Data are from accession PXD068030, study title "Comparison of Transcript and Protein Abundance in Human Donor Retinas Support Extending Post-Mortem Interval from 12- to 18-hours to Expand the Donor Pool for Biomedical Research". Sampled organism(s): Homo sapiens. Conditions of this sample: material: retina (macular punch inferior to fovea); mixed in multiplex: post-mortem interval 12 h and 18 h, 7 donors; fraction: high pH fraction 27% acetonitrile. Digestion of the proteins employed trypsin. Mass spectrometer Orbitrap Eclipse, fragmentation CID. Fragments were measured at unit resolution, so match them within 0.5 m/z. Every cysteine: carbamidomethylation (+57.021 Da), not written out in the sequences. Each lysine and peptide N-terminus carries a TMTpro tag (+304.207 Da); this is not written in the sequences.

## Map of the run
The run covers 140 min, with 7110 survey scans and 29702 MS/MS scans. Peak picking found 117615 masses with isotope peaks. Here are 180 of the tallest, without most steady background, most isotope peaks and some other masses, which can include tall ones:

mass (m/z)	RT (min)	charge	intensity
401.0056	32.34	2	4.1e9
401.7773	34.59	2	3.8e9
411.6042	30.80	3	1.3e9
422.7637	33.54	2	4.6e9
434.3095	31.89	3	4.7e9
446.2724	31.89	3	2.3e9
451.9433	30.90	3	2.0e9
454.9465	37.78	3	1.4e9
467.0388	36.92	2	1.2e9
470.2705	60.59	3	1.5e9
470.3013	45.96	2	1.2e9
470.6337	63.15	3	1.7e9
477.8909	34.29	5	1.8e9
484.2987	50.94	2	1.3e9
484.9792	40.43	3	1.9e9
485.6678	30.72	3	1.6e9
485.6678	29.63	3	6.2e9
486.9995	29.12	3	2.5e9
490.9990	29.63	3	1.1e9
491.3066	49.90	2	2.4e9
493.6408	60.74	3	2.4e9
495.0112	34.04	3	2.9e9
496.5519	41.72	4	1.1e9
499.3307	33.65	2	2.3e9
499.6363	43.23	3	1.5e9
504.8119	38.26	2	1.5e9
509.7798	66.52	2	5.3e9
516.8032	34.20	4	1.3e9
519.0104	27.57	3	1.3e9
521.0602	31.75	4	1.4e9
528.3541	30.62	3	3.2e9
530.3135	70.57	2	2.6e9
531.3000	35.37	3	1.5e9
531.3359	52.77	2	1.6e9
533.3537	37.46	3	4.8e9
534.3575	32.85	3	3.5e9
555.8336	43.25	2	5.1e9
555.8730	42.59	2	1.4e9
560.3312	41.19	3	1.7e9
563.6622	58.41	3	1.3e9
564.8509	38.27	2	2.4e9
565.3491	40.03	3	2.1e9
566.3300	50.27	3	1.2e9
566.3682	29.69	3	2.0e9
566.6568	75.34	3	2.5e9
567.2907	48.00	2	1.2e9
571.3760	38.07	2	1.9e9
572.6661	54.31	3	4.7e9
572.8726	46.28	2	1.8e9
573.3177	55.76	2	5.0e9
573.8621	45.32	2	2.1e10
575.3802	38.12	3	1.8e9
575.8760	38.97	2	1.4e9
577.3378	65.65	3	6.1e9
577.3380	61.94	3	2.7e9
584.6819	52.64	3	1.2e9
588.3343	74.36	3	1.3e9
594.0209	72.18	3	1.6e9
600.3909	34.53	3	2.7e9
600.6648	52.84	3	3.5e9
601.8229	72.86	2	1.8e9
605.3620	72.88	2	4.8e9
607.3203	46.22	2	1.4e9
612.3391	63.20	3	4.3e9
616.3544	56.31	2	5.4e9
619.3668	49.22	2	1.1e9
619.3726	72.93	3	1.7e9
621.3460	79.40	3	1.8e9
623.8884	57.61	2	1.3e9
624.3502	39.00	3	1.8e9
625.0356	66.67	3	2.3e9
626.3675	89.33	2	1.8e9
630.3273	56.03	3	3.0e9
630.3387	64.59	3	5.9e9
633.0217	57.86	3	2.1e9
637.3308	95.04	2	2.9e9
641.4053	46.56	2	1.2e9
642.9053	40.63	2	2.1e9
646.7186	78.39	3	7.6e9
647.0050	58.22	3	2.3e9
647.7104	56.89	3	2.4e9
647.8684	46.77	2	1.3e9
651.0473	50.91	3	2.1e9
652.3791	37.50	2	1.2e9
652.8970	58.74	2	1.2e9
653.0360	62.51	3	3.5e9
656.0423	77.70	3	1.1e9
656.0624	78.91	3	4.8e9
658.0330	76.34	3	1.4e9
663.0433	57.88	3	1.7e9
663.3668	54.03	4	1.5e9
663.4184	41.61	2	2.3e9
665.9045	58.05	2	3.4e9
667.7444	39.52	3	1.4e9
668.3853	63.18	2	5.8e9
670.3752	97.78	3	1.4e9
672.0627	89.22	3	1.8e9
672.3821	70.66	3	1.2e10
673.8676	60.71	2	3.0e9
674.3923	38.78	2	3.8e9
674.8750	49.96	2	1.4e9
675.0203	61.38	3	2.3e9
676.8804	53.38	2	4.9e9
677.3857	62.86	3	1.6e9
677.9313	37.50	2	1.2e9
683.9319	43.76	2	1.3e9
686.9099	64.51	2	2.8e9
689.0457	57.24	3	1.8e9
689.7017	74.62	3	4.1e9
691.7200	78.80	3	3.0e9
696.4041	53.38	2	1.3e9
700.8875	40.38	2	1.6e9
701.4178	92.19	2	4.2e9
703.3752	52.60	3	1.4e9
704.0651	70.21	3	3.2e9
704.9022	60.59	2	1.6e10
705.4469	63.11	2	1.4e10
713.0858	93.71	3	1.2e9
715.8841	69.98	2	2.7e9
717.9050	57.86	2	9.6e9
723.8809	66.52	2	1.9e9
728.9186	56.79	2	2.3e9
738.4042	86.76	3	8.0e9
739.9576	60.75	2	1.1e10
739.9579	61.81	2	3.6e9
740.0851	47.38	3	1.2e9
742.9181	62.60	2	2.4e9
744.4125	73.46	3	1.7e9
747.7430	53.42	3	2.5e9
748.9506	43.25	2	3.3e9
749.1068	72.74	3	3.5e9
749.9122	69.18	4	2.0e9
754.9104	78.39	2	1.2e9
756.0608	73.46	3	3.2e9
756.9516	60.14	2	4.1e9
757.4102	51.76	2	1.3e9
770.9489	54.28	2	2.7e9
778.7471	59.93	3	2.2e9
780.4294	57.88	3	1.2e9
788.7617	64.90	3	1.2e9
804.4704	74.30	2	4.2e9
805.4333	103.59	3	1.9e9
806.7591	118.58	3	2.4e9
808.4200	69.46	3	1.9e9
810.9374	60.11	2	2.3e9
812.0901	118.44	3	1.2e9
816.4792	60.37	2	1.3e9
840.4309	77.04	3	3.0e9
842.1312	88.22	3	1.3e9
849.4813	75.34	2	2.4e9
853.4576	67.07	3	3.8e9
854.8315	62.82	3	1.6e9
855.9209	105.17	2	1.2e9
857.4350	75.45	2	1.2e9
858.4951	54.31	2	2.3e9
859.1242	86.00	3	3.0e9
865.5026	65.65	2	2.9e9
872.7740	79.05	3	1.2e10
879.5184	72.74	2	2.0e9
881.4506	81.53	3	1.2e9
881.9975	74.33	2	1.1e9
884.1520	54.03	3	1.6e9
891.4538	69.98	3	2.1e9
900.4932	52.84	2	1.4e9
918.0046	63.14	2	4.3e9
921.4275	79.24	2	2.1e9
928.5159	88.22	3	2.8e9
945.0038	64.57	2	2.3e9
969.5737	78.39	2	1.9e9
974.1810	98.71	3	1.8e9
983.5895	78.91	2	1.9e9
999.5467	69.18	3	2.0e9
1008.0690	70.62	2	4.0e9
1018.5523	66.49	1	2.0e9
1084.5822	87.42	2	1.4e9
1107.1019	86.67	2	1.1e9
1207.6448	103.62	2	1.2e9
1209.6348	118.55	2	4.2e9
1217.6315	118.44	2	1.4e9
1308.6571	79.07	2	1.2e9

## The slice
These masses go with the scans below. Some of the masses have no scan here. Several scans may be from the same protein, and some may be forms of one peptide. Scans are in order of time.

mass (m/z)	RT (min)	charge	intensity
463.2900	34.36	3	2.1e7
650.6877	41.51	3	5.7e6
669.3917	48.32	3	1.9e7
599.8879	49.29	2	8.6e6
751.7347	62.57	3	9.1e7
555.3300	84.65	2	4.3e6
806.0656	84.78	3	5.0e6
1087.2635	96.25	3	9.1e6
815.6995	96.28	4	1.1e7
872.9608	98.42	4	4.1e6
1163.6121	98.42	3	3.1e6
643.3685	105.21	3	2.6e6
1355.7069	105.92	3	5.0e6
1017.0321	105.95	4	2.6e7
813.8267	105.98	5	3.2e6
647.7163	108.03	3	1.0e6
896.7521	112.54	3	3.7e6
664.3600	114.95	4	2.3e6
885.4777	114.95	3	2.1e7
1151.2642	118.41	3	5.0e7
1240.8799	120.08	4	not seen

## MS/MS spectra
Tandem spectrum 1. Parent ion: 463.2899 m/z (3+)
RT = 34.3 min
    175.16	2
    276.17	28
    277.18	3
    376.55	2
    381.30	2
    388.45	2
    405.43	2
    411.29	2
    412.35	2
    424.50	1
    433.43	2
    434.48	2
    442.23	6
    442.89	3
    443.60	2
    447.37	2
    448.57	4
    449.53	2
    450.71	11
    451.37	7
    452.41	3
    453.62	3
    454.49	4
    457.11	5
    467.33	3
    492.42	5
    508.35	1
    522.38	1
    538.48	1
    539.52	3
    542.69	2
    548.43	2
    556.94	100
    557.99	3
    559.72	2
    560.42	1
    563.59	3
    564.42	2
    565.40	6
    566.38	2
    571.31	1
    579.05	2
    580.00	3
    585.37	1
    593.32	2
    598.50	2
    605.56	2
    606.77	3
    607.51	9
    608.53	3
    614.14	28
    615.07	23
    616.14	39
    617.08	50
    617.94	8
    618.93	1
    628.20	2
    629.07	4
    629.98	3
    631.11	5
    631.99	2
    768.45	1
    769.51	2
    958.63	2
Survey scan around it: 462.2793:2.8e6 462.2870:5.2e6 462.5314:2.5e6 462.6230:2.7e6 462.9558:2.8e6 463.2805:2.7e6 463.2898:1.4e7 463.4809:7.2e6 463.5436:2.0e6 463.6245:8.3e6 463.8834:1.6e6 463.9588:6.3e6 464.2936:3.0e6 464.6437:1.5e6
Assigned peaks: -
Candidate: no peptide assigned

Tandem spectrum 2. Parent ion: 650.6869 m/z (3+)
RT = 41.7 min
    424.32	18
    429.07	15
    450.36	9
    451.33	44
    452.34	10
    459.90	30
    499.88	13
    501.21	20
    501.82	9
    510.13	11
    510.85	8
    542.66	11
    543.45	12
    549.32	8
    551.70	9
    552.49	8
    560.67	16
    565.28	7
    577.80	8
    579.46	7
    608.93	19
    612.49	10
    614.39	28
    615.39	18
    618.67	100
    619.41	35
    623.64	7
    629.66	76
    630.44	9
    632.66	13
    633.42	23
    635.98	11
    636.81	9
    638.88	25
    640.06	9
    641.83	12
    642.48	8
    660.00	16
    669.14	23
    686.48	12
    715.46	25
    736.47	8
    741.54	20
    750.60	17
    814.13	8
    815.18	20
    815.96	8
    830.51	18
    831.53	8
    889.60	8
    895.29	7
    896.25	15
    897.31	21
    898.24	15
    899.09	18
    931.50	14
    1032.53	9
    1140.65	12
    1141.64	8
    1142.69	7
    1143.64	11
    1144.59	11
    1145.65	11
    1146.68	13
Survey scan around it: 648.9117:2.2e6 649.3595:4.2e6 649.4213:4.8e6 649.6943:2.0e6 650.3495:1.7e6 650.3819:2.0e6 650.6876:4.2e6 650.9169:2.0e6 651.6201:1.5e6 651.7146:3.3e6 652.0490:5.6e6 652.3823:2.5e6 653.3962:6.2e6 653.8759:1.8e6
Assigned peaks:
- y1, 451.33
- y2, 614.39
- y3, 715.46
- y4, 830.51
- y5, 931.50
- y6, 1032.53
- b4^2+, 424.32
- b5^2+, 459.90
- b8^2+, 618.67
- b9^2+, 669.14
- b10^2+, 750.60
- b10-18^2+, 741.54
- y1 iso1, 452.34
- y4 iso1, 831.53
Candidate: LYHEATTDTYK
Certainty: secure, 99%

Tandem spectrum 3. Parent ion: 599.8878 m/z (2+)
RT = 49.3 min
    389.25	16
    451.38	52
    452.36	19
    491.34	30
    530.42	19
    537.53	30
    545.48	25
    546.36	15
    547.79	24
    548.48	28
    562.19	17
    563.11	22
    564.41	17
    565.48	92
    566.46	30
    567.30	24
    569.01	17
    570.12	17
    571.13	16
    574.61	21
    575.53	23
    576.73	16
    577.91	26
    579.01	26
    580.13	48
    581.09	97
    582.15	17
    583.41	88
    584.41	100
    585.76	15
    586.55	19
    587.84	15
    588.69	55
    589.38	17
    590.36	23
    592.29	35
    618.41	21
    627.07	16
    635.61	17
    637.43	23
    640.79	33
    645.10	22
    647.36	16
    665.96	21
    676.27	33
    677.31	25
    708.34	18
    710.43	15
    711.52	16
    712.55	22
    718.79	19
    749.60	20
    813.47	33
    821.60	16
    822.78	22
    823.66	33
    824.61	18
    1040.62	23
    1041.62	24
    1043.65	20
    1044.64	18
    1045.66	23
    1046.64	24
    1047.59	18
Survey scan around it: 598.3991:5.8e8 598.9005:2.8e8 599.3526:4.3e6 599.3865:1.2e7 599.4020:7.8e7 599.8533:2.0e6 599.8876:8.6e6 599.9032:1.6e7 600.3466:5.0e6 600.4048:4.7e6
Assigned peaks: -
Candidate: none found

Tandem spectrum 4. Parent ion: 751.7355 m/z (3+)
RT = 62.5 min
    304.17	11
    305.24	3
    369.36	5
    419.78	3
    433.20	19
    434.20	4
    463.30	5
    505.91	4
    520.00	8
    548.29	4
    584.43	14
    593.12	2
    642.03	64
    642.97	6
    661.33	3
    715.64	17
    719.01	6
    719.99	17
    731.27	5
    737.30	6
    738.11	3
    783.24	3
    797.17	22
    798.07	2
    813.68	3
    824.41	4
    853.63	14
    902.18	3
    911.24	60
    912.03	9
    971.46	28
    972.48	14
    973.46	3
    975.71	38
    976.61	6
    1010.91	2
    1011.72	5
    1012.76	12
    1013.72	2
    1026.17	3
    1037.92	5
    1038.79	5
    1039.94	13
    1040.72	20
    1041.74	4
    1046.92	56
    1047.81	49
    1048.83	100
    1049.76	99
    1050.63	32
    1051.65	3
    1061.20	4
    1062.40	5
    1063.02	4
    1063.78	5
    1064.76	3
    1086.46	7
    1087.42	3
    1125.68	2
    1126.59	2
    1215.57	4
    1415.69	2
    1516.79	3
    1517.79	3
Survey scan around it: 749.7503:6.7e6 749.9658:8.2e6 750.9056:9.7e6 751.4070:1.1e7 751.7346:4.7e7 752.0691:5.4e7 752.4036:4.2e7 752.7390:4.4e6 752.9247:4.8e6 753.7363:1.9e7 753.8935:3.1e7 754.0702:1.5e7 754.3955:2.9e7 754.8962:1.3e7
Assigned peaks:
- y2, 304.17
- y3, 433.20
- y4, 548.29
- y5, 661.33
- y6, 824.41
- y7, 971.46
- y8, 1086.46
- y9, 1215.57
- y11, 1415.69
- y12, 1516.79
- b1^2+, 369.36
- b2^2+, 419.78
- b3^2+, 463.30
- b4, 1038.79
- b4^2+, 520.00
- b5^2+, 584.43
- b6^2+, 642.03
- b7^2+, 715.64
- b8^2+, 797.17
- b9^2+, 853.63
- b10^2+, 911.24
- b11^2+, 975.71
- b12^2+, 1039.94
- y3 iso1, 434.20
- y7 iso1, 972.48
- y8 iso1, 1087.42
- y12 iso1, 1517.79
Candidate: KTSLEDFYLDEER
Certainty: secure, 99%

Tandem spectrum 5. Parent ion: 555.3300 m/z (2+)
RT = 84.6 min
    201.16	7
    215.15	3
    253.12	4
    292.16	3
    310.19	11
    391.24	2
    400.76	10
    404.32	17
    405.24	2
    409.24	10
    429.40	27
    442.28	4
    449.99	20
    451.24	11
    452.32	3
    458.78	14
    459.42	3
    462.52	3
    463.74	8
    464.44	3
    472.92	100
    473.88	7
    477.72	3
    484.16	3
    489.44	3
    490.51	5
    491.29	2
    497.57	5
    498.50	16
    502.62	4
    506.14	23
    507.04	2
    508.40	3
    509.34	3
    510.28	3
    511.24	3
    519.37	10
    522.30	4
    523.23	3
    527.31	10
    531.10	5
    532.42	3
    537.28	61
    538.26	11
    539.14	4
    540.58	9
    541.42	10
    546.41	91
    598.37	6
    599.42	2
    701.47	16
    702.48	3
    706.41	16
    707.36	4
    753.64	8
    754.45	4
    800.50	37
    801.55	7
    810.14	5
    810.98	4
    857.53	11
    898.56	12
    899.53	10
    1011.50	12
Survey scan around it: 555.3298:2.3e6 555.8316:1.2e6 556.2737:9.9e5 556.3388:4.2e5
Assigned peaks:
- y2, 253.12
- y3, 310.19
- y4, 409.24
- y5, 522.30
- y7, 706.41
- b1, 404.32
- b4, 701.47
- b5, 800.50
- b6, 857.53
- y3-18, 292.16
- y4-18, 391.24
- p-18^2+, 546.41
- b1 iso1, 405.24
- b4 iso1, 702.48
- y7 iso1, 707.36
- b5 iso1, 801.55
Candidate: VPSLVGSF
Certainty: secure, 99%

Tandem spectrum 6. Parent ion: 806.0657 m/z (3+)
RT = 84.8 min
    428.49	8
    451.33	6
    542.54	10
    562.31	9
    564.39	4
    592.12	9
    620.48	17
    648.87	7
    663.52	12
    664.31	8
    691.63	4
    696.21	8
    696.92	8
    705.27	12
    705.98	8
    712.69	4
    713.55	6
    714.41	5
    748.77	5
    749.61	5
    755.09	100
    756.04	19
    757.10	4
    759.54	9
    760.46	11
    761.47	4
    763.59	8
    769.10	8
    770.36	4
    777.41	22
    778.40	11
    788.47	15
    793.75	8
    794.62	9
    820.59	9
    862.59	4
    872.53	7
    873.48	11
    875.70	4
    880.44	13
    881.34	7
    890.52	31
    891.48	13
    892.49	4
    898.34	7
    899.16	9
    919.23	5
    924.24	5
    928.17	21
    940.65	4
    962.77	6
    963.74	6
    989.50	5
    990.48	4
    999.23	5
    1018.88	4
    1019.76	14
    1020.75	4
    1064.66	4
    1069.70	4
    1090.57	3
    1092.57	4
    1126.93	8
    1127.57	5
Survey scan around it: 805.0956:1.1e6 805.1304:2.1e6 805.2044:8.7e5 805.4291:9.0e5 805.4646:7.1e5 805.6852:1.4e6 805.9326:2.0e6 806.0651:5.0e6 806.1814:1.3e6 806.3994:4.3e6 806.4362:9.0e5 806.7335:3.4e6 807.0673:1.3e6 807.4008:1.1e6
Assigned peaks:
- y4, 562.31
- y6, 777.41
- y7, 890.52
- y8, 989.50
- y9, 1090.57
- y13^2+, 769.10
- b5, 880.44
- b7, 1092.57
- b8^2+, 620.48
- b12^2+, 820.59
- b14^2+, 928.17
- y7-18, 872.53
- y7-17, 873.48
- b11-18^2+, 755.09
- y6 iso1, 778.40
- b5 iso1, 881.34
- y7 iso1, 891.48
Candidate: DMLESPDFSTVLNTCLNR
Certainty: secure, 99%

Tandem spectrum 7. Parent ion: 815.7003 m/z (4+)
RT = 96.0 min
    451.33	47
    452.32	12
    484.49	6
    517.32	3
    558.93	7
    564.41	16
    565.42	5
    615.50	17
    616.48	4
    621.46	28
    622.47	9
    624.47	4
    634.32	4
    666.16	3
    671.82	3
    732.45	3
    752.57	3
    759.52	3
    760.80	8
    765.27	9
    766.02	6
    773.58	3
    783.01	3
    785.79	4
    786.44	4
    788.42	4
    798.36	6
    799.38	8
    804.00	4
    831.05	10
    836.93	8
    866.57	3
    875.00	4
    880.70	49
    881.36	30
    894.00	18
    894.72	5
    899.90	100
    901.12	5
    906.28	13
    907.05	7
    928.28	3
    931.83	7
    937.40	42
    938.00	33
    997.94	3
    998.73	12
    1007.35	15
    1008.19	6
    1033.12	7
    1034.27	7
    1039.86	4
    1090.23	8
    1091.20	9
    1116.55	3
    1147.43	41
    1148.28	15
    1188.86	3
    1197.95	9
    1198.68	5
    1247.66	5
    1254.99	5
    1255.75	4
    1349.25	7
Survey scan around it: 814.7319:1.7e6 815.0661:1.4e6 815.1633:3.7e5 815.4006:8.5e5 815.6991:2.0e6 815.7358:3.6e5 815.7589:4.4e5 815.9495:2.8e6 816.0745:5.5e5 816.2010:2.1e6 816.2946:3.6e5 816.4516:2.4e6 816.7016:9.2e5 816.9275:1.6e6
Assigned peaks:
- y1, 451.33
- y2, 564.41
- y3, 621.46
- y4, 752.57
- y5, 866.57
- y15^2+, 1007.35
- y21^3+, 881.36
- b4, 732.45
- b9, 1247.66
- b18^2+, 1147.43
- b19^2+, 1197.95
- b8-18, 1116.55
- y1 iso1, 452.32
- y2 iso1, 565.42
- y3 iso1, 622.47
Candidate: EQGIDGETLPLLTEEHLLTNMGLK
Certainty: secure, 99%

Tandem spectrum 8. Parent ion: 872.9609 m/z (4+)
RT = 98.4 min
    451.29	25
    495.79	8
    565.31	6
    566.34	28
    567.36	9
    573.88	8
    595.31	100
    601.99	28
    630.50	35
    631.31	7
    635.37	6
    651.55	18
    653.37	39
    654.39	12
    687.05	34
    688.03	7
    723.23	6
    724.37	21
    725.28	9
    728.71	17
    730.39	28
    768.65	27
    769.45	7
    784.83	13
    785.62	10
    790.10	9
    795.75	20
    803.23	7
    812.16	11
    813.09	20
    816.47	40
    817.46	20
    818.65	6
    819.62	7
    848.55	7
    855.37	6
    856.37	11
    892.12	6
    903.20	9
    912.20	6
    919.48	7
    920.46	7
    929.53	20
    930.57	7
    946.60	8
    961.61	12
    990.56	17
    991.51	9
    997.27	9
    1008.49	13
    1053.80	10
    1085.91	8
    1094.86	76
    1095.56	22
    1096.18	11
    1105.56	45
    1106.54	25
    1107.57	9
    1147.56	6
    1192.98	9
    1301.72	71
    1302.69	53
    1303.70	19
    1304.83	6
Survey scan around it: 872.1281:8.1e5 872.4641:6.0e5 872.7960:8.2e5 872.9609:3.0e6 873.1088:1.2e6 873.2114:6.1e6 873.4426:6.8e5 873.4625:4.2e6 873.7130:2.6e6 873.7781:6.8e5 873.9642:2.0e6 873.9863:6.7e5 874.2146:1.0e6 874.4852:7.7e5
Assigned peaks:
- y1, 451.29
- y2, 566.34
- y3, 653.37
- y4, 816.47
- y5, 929.53
- y17^2+, 1094.86
- y19^2+, 1192.98
- b6, 990.56
- b6^2+, 495.79
- b7, 1105.56
- b8^2+, 601.99
- b9, 1301.72
- b15-18^2+, 946.60
- y2 iso1, 567.36
- y3 iso1, 654.39
- y4 iso1, 817.46
- y5 iso1, 930.57
- b6 iso1, 991.51
- b7 iso1, 1106.54
- b9 iso1, 1302.69
Candidate: AEWADIDPVPQNDGPNPVVQIIYSDK
Certainty: probable, 90%

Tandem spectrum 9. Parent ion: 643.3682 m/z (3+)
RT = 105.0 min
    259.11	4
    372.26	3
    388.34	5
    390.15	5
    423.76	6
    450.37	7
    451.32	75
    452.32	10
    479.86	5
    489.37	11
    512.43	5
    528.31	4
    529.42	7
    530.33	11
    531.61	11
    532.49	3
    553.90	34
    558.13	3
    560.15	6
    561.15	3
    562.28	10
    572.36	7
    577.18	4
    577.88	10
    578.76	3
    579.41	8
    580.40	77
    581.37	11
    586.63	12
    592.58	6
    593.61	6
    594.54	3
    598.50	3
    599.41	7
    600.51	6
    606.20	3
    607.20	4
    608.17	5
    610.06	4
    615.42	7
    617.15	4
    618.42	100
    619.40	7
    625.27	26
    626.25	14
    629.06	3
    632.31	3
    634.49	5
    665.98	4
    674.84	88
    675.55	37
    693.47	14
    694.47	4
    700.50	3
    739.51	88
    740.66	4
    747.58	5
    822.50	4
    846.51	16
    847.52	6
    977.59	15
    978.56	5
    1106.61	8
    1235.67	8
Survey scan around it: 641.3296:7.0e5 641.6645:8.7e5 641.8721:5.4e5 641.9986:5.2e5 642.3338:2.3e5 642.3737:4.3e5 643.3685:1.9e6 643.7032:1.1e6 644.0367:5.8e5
Assigned peaks:
- y1, 451.32
- y2, 580.40
- y3, 693.47
- y4, 822.50
- b5, 846.51
- b5^2+, 423.76
- b6, 977.59
- b6^2+, 489.37
- b7, 1106.61
- b7^2+, 553.90
- b8, 1235.67
- b9^2+, 674.84
- b10^2+, 739.51
- y2-18, 562.28
- b3 or b8^2+, 618.42
- y1 iso1, 452.32
- y2 iso1, 581.37
- y3 iso1, 694.47
- b5 iso1, 847.52
- b6 iso1, 978.56
Candidate: LLSEVMEELEK
Certainty: secure, 99%

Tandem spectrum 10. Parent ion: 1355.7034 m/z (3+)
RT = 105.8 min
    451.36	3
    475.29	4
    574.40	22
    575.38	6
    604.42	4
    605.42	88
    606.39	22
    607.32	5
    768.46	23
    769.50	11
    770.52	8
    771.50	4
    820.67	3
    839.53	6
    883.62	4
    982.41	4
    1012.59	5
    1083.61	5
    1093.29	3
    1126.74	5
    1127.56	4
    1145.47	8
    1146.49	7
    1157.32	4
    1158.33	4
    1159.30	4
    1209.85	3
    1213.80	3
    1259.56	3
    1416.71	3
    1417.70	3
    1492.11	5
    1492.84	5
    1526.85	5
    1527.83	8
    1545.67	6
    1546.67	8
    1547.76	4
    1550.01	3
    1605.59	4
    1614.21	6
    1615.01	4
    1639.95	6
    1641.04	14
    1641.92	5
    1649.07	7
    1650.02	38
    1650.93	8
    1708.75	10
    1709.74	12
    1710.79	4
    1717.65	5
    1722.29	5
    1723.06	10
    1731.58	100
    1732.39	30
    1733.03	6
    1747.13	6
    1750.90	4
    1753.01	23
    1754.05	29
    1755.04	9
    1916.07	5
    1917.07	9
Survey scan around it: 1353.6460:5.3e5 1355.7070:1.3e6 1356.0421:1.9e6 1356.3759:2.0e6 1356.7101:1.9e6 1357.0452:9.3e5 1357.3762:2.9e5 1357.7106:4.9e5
Assigned peaks:
- y1, 451.36
- y3, 605.42
- y4, 768.46
- y5, 839.53
- y7, 1083.61
- y17^2+, 1157.32
- b2, 475.29
- b3, 574.40
- b6, 883.62
- b7, 1012.59
- b8, 1126.74
- b12, 1526.85
- b13, 1639.95
- b14, 1753.01
- b15, 1916.07
- y14-17, 1917.07
- y22-18^2+, 1417.70
- b18-18^2+, 1093.29
- b3 iso1, 575.38
- y3 iso1, 606.39
- y4 iso1, 769.50
- b8 iso1, 1127.56
- b14 iso1, 1754.05
Candidate: GLVPVLENSQGQLIYESAITCEYLDEAYPGK
Certainty: secure, 99%

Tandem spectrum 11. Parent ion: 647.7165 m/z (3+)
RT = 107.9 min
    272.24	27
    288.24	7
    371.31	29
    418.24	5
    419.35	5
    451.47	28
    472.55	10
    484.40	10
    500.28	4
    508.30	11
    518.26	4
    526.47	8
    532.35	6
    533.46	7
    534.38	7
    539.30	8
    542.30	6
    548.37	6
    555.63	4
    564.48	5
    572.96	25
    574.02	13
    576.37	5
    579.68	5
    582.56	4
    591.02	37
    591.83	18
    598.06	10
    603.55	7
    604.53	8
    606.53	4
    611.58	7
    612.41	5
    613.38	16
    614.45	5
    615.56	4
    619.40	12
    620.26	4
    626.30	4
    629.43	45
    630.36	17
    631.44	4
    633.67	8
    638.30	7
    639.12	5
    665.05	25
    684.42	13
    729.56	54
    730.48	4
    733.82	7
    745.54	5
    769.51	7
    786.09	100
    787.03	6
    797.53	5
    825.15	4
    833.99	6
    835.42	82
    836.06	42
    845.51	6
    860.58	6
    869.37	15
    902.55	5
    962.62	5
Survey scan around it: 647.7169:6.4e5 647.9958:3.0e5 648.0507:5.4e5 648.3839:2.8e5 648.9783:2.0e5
Assigned peaks:
- y2, 272.24
- y3, 371.31
- y4, 484.40
- y5, 613.38
- y6, 684.42
- y7, 797.53
- b5, 845.51
- b6, 902.55
- b7^2+, 508.30
- b8^2+, 572.96
- b9^2+, 629.43
- b10^2+, 665.05
- b11^2+, 729.56
- b12^2+, 786.09
- b13^2+, 835.42
- y5 iso1, 614.45
Candidate: IAQDLGLELAELVPR
Certainty: probable, 90%

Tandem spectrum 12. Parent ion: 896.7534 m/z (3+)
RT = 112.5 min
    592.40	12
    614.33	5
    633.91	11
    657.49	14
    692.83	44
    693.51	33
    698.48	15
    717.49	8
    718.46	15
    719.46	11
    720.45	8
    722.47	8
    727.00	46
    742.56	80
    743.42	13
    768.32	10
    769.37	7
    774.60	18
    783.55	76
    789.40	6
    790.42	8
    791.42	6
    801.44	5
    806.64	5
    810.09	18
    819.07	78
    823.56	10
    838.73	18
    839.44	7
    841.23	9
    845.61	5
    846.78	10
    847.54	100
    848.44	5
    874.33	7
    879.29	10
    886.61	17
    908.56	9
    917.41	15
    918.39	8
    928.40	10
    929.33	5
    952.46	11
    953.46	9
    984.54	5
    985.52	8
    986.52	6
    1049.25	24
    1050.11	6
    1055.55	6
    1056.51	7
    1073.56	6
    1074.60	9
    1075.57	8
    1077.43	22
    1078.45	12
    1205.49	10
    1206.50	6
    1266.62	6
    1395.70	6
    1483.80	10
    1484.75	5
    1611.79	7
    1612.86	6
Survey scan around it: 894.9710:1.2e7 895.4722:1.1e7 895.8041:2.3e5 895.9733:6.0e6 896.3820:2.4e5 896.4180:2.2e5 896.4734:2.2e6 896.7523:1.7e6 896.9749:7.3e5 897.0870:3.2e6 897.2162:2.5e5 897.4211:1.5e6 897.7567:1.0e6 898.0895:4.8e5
Assigned peaks:
- y6, 592.40
- y9, 917.41
- y10, 1077.43
- y11, 1205.49
- b4, 722.47
- b5, 908.56
- b6, 1055.55
- b8^2+, 657.49
- b9^2+, 692.83
- b10, 1483.80
- b10^2+, 742.56
- b11, 1611.79
- b11^2+, 806.64
- b12^2+, 886.61
- b15^2+, 1049.25
- y9 iso1, 918.39
- y10 iso1, 1078.45
- y11 iso1, 1206.50
- b10 iso1, 1484.75
- b11 iso1, 1612.86
Candidate: QFAAWFEEAVQCPDIGEANAM
Certainty: probable, 90%

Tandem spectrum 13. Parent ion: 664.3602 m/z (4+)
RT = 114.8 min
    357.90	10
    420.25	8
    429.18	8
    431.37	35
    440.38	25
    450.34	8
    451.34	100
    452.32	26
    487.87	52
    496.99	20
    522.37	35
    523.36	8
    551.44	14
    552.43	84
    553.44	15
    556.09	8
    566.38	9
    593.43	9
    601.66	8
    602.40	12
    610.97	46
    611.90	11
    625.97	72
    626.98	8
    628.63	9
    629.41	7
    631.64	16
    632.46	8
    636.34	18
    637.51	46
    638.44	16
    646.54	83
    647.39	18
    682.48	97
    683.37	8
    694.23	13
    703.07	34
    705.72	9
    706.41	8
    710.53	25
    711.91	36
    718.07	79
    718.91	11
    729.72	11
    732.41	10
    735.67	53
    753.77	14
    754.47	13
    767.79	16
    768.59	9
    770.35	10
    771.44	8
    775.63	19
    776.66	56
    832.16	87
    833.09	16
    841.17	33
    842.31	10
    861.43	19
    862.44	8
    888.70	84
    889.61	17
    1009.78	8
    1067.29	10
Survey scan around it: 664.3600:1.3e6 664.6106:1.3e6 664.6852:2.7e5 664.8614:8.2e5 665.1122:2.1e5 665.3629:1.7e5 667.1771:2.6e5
Assigned peaks:
- y1, 451.34
- y2, 522.37
- y3, 637.51
- y5^2+, 440.38
- y6^2+, 496.99
- y8^2+, 610.97
- y9^2+, 646.54
- y10^2+, 703.07
- y11^2+, 776.66
- y12^2+, 841.17
- b1, 420.25
- b4, 732.41
- b5, 861.43
- b9^2+, 682.48
- b10^2+, 718.07
- b11^2+, 775.63
- b12^2+, 832.16
- b13^2+, 888.70
- b15^2+, 1009.78
- b16^2+, 1067.29
- y1 iso1, 452.32
- y2 iso1, 523.36
- y3 iso1, 638.44
Candidate: DPSQELEFIADILNQDAK
Certainty: secure, 99%

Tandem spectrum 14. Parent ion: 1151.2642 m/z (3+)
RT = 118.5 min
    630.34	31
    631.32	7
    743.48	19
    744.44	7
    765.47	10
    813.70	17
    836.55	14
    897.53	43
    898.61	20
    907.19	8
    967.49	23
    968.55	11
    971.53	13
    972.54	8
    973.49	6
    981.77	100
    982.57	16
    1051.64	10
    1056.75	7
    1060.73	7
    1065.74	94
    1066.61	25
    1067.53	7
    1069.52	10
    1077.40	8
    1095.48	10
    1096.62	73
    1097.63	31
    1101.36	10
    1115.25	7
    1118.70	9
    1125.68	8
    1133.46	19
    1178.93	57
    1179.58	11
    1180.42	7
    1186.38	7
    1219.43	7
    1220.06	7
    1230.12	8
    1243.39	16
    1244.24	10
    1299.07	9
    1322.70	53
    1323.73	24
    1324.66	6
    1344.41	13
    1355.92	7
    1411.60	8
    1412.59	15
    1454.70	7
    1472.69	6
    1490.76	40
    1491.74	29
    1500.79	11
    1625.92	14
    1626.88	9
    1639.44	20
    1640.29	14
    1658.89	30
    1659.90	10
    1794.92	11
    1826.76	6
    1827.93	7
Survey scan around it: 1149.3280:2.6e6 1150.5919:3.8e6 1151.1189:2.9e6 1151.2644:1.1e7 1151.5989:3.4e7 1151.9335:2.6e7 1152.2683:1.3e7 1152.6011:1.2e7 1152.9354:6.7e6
Assigned peaks:
- y6, 630.34
- y7, 743.48
- y9, 971.53
- y14, 1625.92
- y14^2+, 813.70
- y16^2+, 897.53
- y18^2+, 981.77
- y20^2+, 1065.74
- y22^2+, 1178.93
- y23^2+, 1243.39
- y25^2+, 1344.41
- b4, 765.47
- b5, 836.55
- b6, 967.49
- b7, 1096.62
- b9, 1322.70
- b11, 1490.76
- b13, 1658.89
- b21^2+, 1299.07
- b28^2+, 1639.44
- y20-18^2+, 1056.75
- y28-18^2+, 1500.79
- b11-18, 1472.69
- y6 iso1, 631.32
- y7 iso1, 744.44
- b6 iso1, 968.55
- b7 iso1, 1097.63
- b9 iso1, 1323.73
- b11 iso1, 1491.74
- y14 iso1, 1626.88
- b13 iso1, 1659.90
Candidate: EFLAAMEPEPAPAPAPEEWLDILGN[+0.9840]GLLR
Certainty: probable, 85%

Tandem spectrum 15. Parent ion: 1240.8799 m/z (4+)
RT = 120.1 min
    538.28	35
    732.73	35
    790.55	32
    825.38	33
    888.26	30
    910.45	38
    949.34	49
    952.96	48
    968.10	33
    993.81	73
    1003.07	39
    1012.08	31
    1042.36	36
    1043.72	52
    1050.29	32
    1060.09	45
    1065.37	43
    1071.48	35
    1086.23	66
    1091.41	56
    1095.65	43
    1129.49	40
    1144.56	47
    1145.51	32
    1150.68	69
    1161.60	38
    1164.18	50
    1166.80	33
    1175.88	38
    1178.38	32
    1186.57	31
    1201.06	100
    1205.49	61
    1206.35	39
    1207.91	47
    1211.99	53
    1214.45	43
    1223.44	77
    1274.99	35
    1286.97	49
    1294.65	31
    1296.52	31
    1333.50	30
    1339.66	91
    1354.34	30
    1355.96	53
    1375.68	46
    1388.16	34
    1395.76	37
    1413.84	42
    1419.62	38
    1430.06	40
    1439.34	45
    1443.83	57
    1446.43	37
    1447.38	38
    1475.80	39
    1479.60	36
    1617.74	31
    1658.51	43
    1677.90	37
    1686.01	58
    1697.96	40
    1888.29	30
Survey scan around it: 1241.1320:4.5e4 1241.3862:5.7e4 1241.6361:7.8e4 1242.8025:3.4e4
Assigned peaks:
- y2, 538.28
- y5, 825.38
- y7, 1071.48
- b4, 790.55
- b7, 1129.49
- b9, 1375.68
- b21^2+, 1339.66
- b22^2+, 1395.76
- b23^2+, 1439.34
Candidate: VQEEPELVFTLGDCDVIQ[+0.9840]ALDLSVPLMDVGETAM[+15.9949]VTADSK
Certainty: uncertain, 60%
Next best: VQEEPELVFTLGDCDVIQALDLSVPLMDVGETAM[+15.9949]VTADSK selected as M+1 [outside chance, 20%]

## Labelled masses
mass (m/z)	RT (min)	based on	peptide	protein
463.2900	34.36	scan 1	unknown	-
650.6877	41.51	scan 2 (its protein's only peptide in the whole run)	LYHEATTDTYK	TMEM70 (rests on one peptide)
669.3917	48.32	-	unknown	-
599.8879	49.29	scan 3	unknown	-
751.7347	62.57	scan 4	KTSLEDFYLDEER	SERPINF1
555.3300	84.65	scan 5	VPSLVGSF	GSTO1
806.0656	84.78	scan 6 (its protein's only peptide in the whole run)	DMLESPDFSTVLNTCLNR	PEX3 (rests on one peptide)
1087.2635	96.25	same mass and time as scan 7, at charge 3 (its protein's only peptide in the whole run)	EQGIDGETLPLLTEEHLLTNMGLK	SAMD11 (rests on one peptide)
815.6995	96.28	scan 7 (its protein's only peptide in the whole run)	EQGIDGETLPLLTEEHLLTNMGLK	SAMD11 (rests on one peptide)
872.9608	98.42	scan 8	AEWADIDPVPQNDGPNPVVQIIYSDK	FNTA
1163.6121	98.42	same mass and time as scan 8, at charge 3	AEWADIDPVPQNDGPNPVVQIIYSDK	FNTA
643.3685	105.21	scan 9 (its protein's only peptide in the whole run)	LLSEVMEELEK	IFT57 (rests on one peptide)
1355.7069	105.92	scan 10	GLVPVLENSQGQLIYESAITCEYLDEAYPGK	GSTO1
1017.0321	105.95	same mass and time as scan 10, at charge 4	GLVPVLENSQGQLIYESAITCEYLDEAYPGK	GSTO1
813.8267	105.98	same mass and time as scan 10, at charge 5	GLVPVLENSQGQLIYESAITCEYLDEAYPGK	GSTO1
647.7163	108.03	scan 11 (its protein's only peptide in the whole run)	IAQDLGLELAELVPR	PCDHA12 (or a close relative) (rests on one peptide)
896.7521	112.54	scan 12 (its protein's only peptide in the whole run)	QFAAWFEEAVQCPDIGEANAM	PNPO (rests on one peptide)
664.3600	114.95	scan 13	DPSQELEFIADILNQDAK	FNTA
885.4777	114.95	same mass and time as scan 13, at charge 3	DPSQELEFIADILNQDAK	FNTA
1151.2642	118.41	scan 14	EFLAAMEPEPAPAPAPEEWLDILGN[+0.9840]GLLR	FKBP8
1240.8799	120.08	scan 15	VQEEPELVFTLGDCDVIQ[+0.9840]ALDLSVPLMDVGETAM[+15.9949]VTADSK (uncertain)	FKBP8, if the peptide is right

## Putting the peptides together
- Scans 5 and 10: 2 peptides of Glutathione S-transferase omega-1 (GSTO1, P78417). These scans cover residues 70-100 and 123-130 of its 241 residues.
- Scans 8 and 13: 2 peptides of Protein farnesyltransferase/geranylgeranyltransferase type-1 subunit alpha (FNTA, P49354). These scans cover residues 70-95 and 181-198 of its 379 residues.